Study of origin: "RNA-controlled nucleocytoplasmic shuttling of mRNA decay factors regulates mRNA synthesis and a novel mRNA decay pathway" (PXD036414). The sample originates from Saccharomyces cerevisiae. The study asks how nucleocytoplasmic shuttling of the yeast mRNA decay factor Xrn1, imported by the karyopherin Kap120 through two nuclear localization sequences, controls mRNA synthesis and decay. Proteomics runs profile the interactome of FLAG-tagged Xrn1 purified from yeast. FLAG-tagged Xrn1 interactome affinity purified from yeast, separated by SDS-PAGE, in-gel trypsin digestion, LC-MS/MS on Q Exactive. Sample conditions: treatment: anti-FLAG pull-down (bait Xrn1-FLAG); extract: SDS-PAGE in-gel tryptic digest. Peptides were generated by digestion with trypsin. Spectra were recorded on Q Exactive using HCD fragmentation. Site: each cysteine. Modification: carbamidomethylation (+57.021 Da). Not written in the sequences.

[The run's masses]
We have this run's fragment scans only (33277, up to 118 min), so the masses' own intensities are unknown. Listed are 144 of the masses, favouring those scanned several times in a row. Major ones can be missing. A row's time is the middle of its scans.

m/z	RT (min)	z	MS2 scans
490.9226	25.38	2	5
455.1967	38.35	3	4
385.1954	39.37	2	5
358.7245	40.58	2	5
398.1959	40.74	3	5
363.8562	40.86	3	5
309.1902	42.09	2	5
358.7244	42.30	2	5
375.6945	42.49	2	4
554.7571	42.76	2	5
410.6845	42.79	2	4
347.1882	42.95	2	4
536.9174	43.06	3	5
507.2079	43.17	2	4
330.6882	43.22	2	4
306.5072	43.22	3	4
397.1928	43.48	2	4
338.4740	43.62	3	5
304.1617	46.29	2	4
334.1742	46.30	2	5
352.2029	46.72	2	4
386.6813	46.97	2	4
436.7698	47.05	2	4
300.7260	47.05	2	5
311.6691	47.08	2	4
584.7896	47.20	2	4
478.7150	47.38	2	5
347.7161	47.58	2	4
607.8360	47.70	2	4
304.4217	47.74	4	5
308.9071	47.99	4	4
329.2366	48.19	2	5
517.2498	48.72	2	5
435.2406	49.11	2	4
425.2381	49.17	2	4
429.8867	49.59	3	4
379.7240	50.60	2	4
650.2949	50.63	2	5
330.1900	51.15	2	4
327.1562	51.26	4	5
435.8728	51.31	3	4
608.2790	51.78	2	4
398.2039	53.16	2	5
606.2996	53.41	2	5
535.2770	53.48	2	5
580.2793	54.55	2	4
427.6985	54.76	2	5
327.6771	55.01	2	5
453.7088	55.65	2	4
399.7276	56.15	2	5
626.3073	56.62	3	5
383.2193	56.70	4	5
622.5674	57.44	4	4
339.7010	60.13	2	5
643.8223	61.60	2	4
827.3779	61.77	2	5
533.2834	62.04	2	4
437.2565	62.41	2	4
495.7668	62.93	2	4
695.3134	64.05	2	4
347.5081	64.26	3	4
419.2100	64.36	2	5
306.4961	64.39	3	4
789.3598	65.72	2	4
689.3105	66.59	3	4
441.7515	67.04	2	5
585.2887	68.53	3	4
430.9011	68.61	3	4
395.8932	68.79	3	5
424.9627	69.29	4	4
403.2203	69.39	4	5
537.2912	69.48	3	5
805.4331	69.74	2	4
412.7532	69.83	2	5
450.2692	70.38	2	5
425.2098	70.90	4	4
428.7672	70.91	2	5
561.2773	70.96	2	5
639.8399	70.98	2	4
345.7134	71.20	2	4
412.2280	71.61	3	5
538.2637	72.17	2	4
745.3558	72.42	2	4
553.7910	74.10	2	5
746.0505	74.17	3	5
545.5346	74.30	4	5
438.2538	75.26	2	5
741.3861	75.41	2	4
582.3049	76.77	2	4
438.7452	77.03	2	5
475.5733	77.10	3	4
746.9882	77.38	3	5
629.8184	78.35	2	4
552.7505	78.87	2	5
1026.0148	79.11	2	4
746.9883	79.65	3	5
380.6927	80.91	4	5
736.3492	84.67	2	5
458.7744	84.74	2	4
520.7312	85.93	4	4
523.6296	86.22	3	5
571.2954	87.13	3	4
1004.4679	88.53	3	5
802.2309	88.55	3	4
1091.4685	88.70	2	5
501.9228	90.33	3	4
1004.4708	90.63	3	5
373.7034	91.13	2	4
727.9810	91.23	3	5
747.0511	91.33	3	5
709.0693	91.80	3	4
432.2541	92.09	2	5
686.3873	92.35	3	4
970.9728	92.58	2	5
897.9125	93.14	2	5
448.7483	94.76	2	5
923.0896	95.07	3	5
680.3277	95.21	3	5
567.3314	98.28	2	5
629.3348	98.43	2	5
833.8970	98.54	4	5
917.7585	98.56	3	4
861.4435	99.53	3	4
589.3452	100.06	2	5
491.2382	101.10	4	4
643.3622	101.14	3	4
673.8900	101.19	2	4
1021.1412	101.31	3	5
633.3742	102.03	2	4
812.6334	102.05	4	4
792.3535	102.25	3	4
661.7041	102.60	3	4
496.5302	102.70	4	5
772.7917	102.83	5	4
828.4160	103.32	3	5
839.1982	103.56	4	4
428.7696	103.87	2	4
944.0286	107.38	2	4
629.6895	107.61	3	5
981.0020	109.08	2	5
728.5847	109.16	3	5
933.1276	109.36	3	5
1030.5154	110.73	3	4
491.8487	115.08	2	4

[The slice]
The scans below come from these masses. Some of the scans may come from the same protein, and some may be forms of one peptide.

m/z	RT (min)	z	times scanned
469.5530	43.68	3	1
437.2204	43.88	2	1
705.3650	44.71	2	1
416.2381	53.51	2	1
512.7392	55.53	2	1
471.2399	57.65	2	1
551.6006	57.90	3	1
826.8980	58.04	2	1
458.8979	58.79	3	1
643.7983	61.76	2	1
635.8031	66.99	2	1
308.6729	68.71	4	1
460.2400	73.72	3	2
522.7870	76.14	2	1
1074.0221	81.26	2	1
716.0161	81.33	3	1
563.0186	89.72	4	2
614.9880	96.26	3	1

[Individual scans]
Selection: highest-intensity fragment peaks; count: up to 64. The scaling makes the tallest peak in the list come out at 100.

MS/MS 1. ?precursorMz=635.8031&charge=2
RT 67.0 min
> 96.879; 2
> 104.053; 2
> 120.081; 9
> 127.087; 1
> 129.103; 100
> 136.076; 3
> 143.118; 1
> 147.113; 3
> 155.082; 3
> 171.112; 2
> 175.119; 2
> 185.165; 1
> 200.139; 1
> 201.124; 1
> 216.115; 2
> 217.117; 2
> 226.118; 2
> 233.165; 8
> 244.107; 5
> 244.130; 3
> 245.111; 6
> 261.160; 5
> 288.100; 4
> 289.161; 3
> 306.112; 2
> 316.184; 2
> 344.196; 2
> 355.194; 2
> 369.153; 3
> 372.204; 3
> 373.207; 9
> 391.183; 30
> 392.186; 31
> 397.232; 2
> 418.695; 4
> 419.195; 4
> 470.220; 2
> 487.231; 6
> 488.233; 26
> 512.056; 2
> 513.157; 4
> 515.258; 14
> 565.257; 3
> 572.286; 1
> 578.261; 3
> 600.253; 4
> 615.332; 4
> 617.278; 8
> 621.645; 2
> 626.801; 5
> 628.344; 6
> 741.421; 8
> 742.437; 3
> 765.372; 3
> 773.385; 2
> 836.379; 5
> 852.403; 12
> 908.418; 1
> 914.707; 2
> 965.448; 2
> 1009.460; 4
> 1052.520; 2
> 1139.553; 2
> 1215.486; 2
Fragment assignments:
ion	m/z
y1 +R	175.119
y5	565.257
y7 +SI	765.372
y8 +S	852.403
y10 +SI	1052.520
y11 +S	1139.553
b3 +MSS	306.112
b4 +I	419.195
b3-H2O	288.100
precursor-H2O++	626.801
immonium M	104.053
Best candidate: MSSISSISSESR
Assignment confidence: 0.90
Close rivals: n/a

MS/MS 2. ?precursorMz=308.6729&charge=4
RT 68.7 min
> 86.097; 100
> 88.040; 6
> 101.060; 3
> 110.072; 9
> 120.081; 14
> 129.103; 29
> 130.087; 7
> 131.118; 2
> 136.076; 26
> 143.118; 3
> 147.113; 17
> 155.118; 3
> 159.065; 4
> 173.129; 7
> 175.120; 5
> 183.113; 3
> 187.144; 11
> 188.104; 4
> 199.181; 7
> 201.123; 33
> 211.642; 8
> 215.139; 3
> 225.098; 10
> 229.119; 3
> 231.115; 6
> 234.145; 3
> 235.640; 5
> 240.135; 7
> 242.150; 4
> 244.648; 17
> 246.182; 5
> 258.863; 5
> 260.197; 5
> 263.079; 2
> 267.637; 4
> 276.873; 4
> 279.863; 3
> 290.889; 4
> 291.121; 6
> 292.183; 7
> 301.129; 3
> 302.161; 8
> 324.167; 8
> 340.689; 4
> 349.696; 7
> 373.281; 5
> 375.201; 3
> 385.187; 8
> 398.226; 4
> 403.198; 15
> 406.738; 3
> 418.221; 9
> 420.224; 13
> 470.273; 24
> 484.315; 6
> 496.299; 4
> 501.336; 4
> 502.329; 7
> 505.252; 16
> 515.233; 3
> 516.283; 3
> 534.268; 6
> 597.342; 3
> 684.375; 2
Fragment assignments:
ion	m/z
y1 +K	147.113
y2 +V	246.182
y4 +SH	470.273
y4++	235.640
y5++ +L	292.183
y6++ +D	349.696
y1-H2O	129.103
y1-NH3	130.087
y6-H2O++	340.689
b2-H2O	240.135
b3-H2O	403.198
b4-H2O	516.283
int LS-CO	173.129
int LS-H2O	183.113
int LS	201.123
int SH	225.098
int ID	229.119
int SHV	324.167
immonium L/I	86.097
immonium D	88.040
immonium H	110.072
immonium Y	136.076
Best candidate: EKYIDLSHVK
Assignment confidence: 0.99
Close rivals: n/a

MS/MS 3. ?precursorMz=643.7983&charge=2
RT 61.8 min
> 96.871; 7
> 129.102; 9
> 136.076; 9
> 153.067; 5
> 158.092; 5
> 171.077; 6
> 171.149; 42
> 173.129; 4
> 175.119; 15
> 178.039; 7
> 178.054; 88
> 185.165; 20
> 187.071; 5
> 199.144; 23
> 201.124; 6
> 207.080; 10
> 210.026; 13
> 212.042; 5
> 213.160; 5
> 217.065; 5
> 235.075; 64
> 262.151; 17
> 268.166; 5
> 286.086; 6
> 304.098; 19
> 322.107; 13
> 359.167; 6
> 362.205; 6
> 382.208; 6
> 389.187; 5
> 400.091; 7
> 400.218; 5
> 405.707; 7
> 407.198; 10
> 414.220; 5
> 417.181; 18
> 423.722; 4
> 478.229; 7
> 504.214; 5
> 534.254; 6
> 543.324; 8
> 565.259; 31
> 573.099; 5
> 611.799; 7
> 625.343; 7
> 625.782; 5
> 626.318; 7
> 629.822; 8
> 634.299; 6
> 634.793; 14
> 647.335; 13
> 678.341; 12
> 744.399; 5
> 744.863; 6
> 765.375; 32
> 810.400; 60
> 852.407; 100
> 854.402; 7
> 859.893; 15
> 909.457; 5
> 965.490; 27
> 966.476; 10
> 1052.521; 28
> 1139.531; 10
Relative to scan 1, this peptide measures about 15.99 Da heavier. Shared peaks include scan 1's y1, y5, y7, y8 and y10. Moved by the same mass: scan 1's b3 to 322.107.
Fragment assignments:
ion	m/z
y1 +R	175.119
y2 +S	262.151
y4 +SE	478.229
y5 +S	565.259
y6 +I	678.341
y7 +S	765.375
y8 +S	852.407
y9 +I	965.490
y10 +S	1052.521
b2 +M(ox)S	235.075
b3 +S	322.107
y1-NH3	158.092
b2-CH4SO	171.077
b2-H2O	217.065
b3-H2O	304.098
b4-H2O	417.181
b5-H2O	504.214
a2	207.080
precursor-CH4SO++	611.799
precursor-H2O++	634.793
int SI-CO	173.129
int SI	201.124
Best candidate: M(ox)SSISSISSESR
Assignment confidence: 0.99
Close rivals: n/a

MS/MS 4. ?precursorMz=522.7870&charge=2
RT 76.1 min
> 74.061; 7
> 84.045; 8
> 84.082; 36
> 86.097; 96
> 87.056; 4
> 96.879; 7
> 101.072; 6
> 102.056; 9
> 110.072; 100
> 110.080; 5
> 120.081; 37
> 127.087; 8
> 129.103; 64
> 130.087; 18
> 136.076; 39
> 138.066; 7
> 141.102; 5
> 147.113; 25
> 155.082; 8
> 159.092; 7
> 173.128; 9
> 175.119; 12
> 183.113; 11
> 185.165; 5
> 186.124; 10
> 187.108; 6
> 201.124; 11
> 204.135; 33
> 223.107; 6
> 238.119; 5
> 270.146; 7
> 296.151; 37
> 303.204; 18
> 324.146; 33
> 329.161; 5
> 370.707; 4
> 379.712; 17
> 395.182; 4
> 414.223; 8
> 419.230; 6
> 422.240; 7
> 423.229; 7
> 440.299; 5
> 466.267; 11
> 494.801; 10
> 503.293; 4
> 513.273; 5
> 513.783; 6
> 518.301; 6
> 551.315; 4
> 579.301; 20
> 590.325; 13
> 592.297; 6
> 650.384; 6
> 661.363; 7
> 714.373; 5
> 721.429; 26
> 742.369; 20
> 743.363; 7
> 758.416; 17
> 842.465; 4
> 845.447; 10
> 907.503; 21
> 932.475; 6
Fragment assignments:
ion	m/z
y1 +K	147.113
y2 +G	204.135
y3 +V	303.204
y4 +Y	466.267
y6 +AI	650.384
y7 +A	721.429
y8 +W	907.503
b2 +HW	324.146
b3 +A	395.182
b5 +AI	579.301
b6 +Y	742.369
y1-H2O	129.103
y1-NH3	130.087
y2-H2O	186.124
y2-NH3	187.108
a2	296.151
a6	714.373
precursor-H2O++	513.783
int WAA	329.161
int AAIY	419.230
immonium K-NH3	84.082
immonium L/I	86.097
immonium H	110.072
immonium Y	136.076
immonium W	159.092
Best candidate: HWAAIYVGK
Assignment confidence: 0.99
Close rivals: n/a

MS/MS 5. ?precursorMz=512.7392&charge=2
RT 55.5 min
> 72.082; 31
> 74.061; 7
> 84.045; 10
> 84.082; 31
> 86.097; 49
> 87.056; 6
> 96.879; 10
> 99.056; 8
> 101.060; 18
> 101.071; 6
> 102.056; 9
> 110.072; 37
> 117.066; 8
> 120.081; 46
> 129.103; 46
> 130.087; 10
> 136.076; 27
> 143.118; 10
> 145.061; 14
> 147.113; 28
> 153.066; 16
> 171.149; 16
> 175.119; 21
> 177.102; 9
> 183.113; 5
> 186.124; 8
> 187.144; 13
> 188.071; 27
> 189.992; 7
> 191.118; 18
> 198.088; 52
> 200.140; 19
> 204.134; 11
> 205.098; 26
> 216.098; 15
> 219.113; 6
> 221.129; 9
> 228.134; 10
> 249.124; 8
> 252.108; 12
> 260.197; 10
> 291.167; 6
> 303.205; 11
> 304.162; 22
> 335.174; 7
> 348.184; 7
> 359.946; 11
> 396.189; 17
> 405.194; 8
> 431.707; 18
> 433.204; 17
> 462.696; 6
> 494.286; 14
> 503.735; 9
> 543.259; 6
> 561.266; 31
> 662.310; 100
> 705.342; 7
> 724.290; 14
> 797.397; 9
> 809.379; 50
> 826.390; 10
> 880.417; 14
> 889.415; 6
Fragment assignments:
ion	m/z
y1 +R	175.119
y2 +E	304.162
y3 +E	433.204
y4 +Q	561.266
y5 +T	662.310
y6 +F	809.379
y6++	405.194
y7 +A	880.417
b2 +GS	145.061
b3 +A	216.098
y6-H2O++	396.189
y7-H2O++	431.707
b3-H2O	198.088
a2	117.066
precursor-H2O++	503.735
immonium T	74.061
immonium E-H2O	84.045
immonium Q	101.071
immonium E	102.056
immonium F	120.081
Best candidate: GSAFTQEER
Assignment confidence: 0.99
Close rivals: n/a

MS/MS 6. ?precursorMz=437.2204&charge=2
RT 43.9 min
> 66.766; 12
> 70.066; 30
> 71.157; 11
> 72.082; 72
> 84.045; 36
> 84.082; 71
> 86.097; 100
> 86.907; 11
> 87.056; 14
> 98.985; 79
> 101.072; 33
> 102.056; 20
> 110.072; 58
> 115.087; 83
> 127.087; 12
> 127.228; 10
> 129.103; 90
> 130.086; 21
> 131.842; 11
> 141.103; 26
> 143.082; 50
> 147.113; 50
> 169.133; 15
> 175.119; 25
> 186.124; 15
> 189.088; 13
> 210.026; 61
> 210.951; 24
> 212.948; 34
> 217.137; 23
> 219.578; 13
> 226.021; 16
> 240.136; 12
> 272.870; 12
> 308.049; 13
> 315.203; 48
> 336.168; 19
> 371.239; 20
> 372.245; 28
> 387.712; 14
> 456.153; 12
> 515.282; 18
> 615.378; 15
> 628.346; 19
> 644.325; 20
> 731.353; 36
Fragment assignments:
ion	m/z
y1 +K	147.113
y3 +PA	315.203
y5 +AE	515.282
y6 +E	644.325
y7 +S	731.353
b2 +AA	143.082
y1-H2O	129.103
y1-NH3	130.086
a2	115.087
immonium P	70.066
immonium E-H2O	84.045
immonium K-NH3	84.082
immonium E	102.056
Best candidate: AASEAEPAK
Assignment confidence: 0.99
Close rivals: n/a

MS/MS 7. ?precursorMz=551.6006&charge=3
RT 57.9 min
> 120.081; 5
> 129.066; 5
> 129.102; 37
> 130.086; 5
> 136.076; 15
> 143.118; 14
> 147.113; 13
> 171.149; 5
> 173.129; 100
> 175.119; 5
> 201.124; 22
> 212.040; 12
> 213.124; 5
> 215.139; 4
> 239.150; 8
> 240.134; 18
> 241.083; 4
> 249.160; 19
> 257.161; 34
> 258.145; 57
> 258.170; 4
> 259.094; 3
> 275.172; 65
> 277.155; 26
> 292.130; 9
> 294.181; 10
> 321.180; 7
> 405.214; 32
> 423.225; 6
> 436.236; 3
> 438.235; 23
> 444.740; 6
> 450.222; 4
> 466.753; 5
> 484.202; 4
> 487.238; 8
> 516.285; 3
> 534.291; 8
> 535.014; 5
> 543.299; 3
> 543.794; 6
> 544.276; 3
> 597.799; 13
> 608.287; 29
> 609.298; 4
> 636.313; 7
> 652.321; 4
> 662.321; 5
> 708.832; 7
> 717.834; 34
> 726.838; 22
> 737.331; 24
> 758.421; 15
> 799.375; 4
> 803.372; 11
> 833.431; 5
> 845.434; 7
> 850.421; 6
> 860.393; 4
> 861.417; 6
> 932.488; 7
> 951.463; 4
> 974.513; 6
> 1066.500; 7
Fragment assignments:
ion	m/z
y1 +K	147.113
y3 +SS	321.180
y4 +E	450.222
y6 +GT	608.287
y7 +E	737.331
y8 +L	850.421
y9 +T	951.463
y10 +D	1066.500
y11++ +K	597.799
y12++ +E	662.321
y13++ +E	726.838
b2 +SI	201.124
b7	803.372
y1-H2O	129.102
y1-NH3	130.086
y13-H2O++	717.834
a2	173.129
Best candidate: SIEEKDTLEGTESSK
Assignment confidence: 0.99
Close rivals: n/a

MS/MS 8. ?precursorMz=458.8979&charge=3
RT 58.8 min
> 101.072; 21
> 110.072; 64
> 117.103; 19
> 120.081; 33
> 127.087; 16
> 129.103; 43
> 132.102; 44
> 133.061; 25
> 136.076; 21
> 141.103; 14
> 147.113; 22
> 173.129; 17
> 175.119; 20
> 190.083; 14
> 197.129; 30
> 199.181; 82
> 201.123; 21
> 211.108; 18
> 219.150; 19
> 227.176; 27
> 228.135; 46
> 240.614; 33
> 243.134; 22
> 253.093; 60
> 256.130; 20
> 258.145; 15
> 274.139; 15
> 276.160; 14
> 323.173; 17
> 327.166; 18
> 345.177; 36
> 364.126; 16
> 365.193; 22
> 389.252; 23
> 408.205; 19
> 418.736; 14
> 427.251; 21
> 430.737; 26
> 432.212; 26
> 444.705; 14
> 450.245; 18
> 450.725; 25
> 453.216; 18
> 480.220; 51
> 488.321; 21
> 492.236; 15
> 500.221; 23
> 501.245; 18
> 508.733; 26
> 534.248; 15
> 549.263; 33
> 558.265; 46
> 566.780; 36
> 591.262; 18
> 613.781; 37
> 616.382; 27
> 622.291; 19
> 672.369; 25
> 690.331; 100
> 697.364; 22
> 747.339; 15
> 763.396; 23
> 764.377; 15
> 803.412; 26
Fragment assignments:
ion	m/z
y1 +L	132.102
b2 +VQ	228.135
b3 +H	365.193
b4 +D	480.220
b4++	240.614
b8++	450.725
b9++ +T	501.245
b10++ +N	558.265
b11++ +Q	622.291
y2-NH3	243.134
b2-NH3	211.108
b9-H2O++	492.236
b10-H2O++	549.263
b11-NH3++	613.781
precursor-NH3+++	453.216
immonium Q	101.072
immonium H	110.072
Best candidate: VQHDPSVHTNQL
Assignment confidence: 0.99
Close rivals: n/a

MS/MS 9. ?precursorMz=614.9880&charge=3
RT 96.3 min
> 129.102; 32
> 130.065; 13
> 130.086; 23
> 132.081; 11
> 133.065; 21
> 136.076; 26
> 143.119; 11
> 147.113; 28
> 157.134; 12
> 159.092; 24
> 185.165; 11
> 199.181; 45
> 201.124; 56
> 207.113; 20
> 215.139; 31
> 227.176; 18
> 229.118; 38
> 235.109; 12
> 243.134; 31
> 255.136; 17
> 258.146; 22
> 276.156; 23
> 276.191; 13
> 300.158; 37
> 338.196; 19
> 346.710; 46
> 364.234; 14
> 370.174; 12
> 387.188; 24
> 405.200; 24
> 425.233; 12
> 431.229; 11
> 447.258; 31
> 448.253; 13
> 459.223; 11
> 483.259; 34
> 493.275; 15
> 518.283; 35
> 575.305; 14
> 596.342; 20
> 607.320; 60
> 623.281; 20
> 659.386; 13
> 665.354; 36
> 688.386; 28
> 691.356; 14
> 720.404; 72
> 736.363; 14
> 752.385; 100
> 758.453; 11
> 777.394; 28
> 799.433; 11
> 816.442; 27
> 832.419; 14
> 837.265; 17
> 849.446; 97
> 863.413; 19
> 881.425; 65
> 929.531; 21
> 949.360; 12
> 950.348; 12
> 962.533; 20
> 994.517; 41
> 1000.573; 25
Fragment assignments:
ion	m/z
y1 +K	147.113
y2 +E	276.156
y3 +E	405.200
y4 +I	518.283
y5 +F	665.354
y6 +S	752.385
y7 +E	881.425
y8 +L	994.517
b2 +LI	227.176
b3 +H	364.234
b4 +E	493.275
b5 +N	607.320
b6 +I	720.404
b7 +E	849.446
b7++	425.233
b8 +L	962.533
y1-H2O	129.102
y1-NH3	130.086
y2-H2O	258.146
y3-H2O	387.188
y7-H2O	863.413
b7-NH3	832.419
a2	199.181
int SF-CO	207.113
int IE-CO	215.139
int SF	235.109
int IE	243.134
Best candidate: LIHENIELESFIEEK
Assignment confidence: 0.99
Close rivals: n/a

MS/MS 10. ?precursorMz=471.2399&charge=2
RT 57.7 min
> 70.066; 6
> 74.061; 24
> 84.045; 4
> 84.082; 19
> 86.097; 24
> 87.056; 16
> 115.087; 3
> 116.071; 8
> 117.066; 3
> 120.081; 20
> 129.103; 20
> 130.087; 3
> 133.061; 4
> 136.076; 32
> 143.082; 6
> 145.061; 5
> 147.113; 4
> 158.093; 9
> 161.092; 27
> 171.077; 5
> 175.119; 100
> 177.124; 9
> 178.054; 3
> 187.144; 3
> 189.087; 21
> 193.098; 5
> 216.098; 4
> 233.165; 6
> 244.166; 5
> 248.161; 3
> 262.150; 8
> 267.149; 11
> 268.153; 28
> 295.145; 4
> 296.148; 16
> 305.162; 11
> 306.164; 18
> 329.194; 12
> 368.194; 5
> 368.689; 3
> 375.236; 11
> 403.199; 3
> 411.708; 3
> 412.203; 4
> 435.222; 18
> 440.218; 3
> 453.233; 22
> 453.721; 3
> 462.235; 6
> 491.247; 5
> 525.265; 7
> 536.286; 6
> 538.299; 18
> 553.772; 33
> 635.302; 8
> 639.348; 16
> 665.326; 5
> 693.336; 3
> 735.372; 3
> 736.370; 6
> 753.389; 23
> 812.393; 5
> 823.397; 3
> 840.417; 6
Fragment assignments:
ion	m/z
y1 +R	175.119
y2 +S	262.150
y3 +L	375.236
y4 +Y	538.299
y5 +T	639.348
y6 +N	753.389
y7 +S	840.417
b2 +TS	189.087
y1-NH3	158.093
y6-NH3	736.370
y6-H2O++	368.194
y6-NH3++	368.689
y7-NH3	823.397
y7-H2O++	411.708
y7-NH3++	412.203
b2-H2O	171.077
a1	74.061
a2	161.092
precursor-H2O++	462.235
int NT	216.098
immonium L/I	86.097
immonium N	87.056
immonium Y	136.076
Best candidate: TSNTYLSR
Assignment confidence: 0.99
Close rivals: n/a

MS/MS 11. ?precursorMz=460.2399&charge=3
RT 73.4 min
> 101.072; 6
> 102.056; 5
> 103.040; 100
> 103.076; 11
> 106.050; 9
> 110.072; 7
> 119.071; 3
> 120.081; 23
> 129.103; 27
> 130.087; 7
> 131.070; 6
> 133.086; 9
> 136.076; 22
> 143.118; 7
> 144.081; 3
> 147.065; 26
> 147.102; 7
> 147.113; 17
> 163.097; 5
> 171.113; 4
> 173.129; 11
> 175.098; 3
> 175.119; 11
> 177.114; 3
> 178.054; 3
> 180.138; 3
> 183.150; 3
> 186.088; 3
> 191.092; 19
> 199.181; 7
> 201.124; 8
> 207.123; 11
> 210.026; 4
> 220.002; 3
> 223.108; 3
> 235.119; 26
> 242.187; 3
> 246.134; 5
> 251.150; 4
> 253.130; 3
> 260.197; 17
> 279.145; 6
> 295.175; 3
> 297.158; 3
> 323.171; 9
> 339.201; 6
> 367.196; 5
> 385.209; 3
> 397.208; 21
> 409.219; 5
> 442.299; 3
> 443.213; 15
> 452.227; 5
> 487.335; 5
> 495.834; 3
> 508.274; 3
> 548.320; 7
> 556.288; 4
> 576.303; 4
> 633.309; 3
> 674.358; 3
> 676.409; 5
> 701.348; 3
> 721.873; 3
Fragment assignments: nothing assigned
Best candidate: unidentified

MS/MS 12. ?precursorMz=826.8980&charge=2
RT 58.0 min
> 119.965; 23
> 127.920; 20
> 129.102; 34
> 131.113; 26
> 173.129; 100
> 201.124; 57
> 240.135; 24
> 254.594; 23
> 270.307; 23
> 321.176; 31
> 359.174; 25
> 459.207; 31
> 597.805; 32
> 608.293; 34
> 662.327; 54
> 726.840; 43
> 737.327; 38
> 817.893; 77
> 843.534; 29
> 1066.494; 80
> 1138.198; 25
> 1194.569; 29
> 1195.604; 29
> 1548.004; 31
Same neutral mass as scan 7, at another charge and at about the same time. The peaks in common include that scan's b2, y3, y6, y7, y10, y11++, y12++ and y13++.
Fragment assignments:
ion	m/z
y3 +SSK	321.176
y6 +GTE	608.293
y7 +E	737.327
y10 +DTL	1066.494
y11 +K	1194.569
y11++	597.805
y12++ +E	662.327
y13++ +E	726.840
b2 +SI	201.124
b4 +EE	459.207
y1-H2O	129.102
a2	173.129
precursor-H2O++	817.893
Best candidate: SIEEKDTLEGTESSK
Assignment confidence: 0.99
Close rivals: n/a

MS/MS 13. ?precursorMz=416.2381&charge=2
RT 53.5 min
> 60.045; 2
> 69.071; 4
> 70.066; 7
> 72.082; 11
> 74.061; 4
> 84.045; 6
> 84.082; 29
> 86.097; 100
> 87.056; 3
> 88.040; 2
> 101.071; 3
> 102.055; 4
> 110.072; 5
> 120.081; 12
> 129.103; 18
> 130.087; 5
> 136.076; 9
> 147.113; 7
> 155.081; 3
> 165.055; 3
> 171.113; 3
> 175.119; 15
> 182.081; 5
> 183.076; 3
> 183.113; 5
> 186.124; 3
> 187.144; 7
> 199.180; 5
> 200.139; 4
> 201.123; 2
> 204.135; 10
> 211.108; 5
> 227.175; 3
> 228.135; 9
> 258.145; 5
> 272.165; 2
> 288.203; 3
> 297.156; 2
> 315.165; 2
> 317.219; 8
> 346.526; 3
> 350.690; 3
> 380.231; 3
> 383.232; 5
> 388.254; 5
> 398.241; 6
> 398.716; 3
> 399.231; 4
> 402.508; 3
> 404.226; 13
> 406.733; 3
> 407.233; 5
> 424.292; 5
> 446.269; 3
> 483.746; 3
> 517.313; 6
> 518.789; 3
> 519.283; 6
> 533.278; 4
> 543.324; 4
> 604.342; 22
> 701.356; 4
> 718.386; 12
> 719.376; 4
Fragment assignments:
ion	m/z
y1 +R	175.119
y3 +TQ	404.226
y4 +L	517.313
y5 +S	604.342
y6 +N	718.386
b2 +IN	228.135
b3 +S	315.165
y6-NH3	701.356
y6-H2O++	350.690
b2-NH3	211.108
b3-H2O	297.156
a2	200.139
precursor-H2O++	407.233
int SL-H2O	183.113
int SL	201.123
immonium S	60.045
immonium T	74.061
immonium Q-NH3	84.045
immonium L/I	86.097
immonium N	87.056
immonium Q	101.071
Best candidate: INSLTQR
Assignment confidence: 0.95
Close rivals: n/a

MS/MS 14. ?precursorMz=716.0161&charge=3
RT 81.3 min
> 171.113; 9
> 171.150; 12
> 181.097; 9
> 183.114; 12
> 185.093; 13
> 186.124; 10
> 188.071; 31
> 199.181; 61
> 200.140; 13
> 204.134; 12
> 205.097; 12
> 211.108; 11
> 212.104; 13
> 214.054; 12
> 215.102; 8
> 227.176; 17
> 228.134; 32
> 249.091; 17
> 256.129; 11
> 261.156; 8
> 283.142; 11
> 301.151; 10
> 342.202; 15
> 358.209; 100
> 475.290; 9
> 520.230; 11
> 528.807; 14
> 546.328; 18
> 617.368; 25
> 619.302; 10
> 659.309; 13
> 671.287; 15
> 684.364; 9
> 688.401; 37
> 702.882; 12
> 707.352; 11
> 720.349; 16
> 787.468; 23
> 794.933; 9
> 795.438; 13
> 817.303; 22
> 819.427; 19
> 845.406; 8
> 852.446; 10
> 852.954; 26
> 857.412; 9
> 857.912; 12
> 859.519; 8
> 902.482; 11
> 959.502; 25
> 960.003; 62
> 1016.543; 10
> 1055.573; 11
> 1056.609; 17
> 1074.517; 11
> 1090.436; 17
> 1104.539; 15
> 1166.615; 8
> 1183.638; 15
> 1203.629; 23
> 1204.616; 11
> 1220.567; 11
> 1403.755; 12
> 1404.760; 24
Fragment assignments:
ion	m/z
y2 +GK	204.134
y5 +ASI	475.290
y6 +A	546.328
y7 +A	617.368
y8 +A	688.401
y9 +V	787.468
y12 +PTA	1056.609
y12++	528.807
b10	1090.436
y2-H2O	186.124
b2-H2O	185.093
b3-H2O	256.129
Best candidate: TTAPEM(ox)EQADPTAVAAAASIGK
Assignment confidence: 0.90
Close rivals: n/a

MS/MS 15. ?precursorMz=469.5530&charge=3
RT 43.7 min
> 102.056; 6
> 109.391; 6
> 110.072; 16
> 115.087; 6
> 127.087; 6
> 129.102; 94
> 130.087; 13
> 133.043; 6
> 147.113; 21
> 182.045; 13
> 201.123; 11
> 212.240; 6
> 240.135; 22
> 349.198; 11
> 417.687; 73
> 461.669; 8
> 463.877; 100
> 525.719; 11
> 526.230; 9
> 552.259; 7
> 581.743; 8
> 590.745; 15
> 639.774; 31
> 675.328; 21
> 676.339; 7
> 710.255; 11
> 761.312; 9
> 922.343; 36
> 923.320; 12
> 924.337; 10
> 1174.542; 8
Fragment assignments:
ion	m/z
y1 +K	147.113
y5	710.255
y7 +PD	922.343
y7++	461.669
y8++ +K	525.719
y10++ +VE	639.774
b6++	349.198
y1-H2O	129.102
y1-NH3	130.087
precursor-NH3+++	463.877
immonium E	102.056
immonium C(cam)	133.043
Best candidate: KVEKPDNCCEK
Assignment confidence: 0.99
Close rivals: n/a

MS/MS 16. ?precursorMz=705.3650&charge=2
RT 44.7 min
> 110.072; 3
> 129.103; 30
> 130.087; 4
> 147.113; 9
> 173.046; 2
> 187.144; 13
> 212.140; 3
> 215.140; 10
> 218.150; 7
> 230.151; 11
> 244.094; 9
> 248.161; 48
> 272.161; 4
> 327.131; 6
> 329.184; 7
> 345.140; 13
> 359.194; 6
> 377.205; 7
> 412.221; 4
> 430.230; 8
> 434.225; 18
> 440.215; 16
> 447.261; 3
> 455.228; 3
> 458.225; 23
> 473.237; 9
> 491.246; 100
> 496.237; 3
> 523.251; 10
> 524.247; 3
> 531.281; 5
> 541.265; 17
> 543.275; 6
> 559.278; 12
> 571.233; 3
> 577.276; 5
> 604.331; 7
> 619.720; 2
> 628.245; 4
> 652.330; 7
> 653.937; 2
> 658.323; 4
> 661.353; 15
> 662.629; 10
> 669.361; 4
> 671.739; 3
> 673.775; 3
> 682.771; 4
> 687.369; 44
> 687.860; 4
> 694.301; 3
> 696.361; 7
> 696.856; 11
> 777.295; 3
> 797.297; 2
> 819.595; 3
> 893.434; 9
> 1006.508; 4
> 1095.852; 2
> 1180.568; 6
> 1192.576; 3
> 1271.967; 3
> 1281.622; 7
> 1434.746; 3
Fragment assignments:
ion	m/z
y1 +K	147.113
y2 +A	218.150
y4 +TQ	447.261
y9	893.434
y10 +L	1006.508
y12 +SS	1180.568
y13 +T	1281.622
b2 +KT	230.151
b12	1192.576
y1-H2O	129.103
y1-NH3	130.087
y3-NH3	329.184
y4-NH3	430.230
b2-H2O	212.140
b10-H2O++	473.237
b11-NH3++	524.247
precursor-H2O++	696.361
precursor-NH3++	696.856
Best candidate: KTSSLGNTSSTQAK
Assignment confidence: 0.99
Close rivals: n/a

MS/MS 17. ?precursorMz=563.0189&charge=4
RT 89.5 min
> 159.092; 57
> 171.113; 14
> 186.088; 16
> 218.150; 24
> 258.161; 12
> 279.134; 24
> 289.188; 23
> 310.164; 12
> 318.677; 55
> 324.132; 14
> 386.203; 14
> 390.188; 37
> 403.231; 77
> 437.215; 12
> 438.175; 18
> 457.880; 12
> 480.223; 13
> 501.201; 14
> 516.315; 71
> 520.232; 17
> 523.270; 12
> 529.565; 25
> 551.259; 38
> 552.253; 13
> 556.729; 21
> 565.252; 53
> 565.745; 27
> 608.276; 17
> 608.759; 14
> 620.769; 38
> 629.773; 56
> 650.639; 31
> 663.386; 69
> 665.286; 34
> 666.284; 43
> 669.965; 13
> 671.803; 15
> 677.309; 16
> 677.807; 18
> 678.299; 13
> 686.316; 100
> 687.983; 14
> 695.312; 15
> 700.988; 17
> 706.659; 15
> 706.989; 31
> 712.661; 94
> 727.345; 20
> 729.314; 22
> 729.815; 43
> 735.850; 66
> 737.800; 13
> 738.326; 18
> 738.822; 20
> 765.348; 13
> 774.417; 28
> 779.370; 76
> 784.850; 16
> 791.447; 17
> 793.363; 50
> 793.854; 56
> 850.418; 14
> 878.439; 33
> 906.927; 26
Fragment assignments: nothing assigned
Best candidate: not identified

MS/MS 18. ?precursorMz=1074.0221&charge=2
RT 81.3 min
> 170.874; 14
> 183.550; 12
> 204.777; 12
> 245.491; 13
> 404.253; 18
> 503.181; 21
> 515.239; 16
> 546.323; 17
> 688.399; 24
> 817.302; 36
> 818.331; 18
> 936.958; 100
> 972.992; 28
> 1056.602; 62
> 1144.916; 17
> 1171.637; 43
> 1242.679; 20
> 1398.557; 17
Fragment assignments:
ion	m/z
y4	404.253
y6 +AA	546.323
y8 +AA	688.399
y12	1056.602
y13 +D	1171.637
y14 +A	1242.679
y19++	936.958
int PEM(ox)E	503.181
Best candidate: TTAPEM(ox)EQADPTAVAAAASIGK picked at isotope +1
Assignment confidence: 0.90
Close rivals: n/a

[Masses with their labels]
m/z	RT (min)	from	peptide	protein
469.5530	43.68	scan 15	KVEKPDNCCEK	SEG1
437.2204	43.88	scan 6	AASEAEPAK	SEG1
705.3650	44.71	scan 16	KTSSLGNTSSTQAK	SEG1
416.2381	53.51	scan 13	INSLTQR	SEG1 (or a close relative)
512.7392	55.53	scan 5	GSAFTQEER	MAE1
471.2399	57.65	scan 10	TSNTYLSR	SEG1
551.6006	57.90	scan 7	SIEEKDTLEGTESSK	SEG1
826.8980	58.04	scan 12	SIEEKDTLEGTESSK	SEG1
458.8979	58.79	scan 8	VQHDPSVHTNQL	MAE1
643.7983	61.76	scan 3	M(ox)SSISSISSESR	SEG1
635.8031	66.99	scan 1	MSSISSISSESR	SEG1
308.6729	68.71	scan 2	EKYIDLSHVK	SUB2
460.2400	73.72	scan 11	not assigned	-
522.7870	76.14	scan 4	HWAAIYVGK	FRS1
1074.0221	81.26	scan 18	TTAPEM(ox)EQADPTAVAAAASIGK picked at isotope +1	SEG1
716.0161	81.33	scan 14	TTAPEM(ox)EQADPTAVAAAASIGK	SEG1
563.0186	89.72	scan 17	not assigned	-
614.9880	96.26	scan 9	LIHENIELESFIEEK	SEG1

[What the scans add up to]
- Scans 1, 3, 6, 7, 9, 10, 12, 13, 14, 15, 16 and 18: 9 peptides of Eisosome protein SEG1 (SEG1, Q04279). These scans cover residues 6-27, 61-72, 83-89, 245-258, 330-344, 461-486, 544-551 and 901-909 of its 960 residues. 1 of the peptides could also come from a close relative.
- Scans 5 and 8: 2 peptides of NAD-dependent malic enzyme, mitochondrial (MAE1, P36013). These scans cover residues 112-120 and 658-669 of its 669 residues.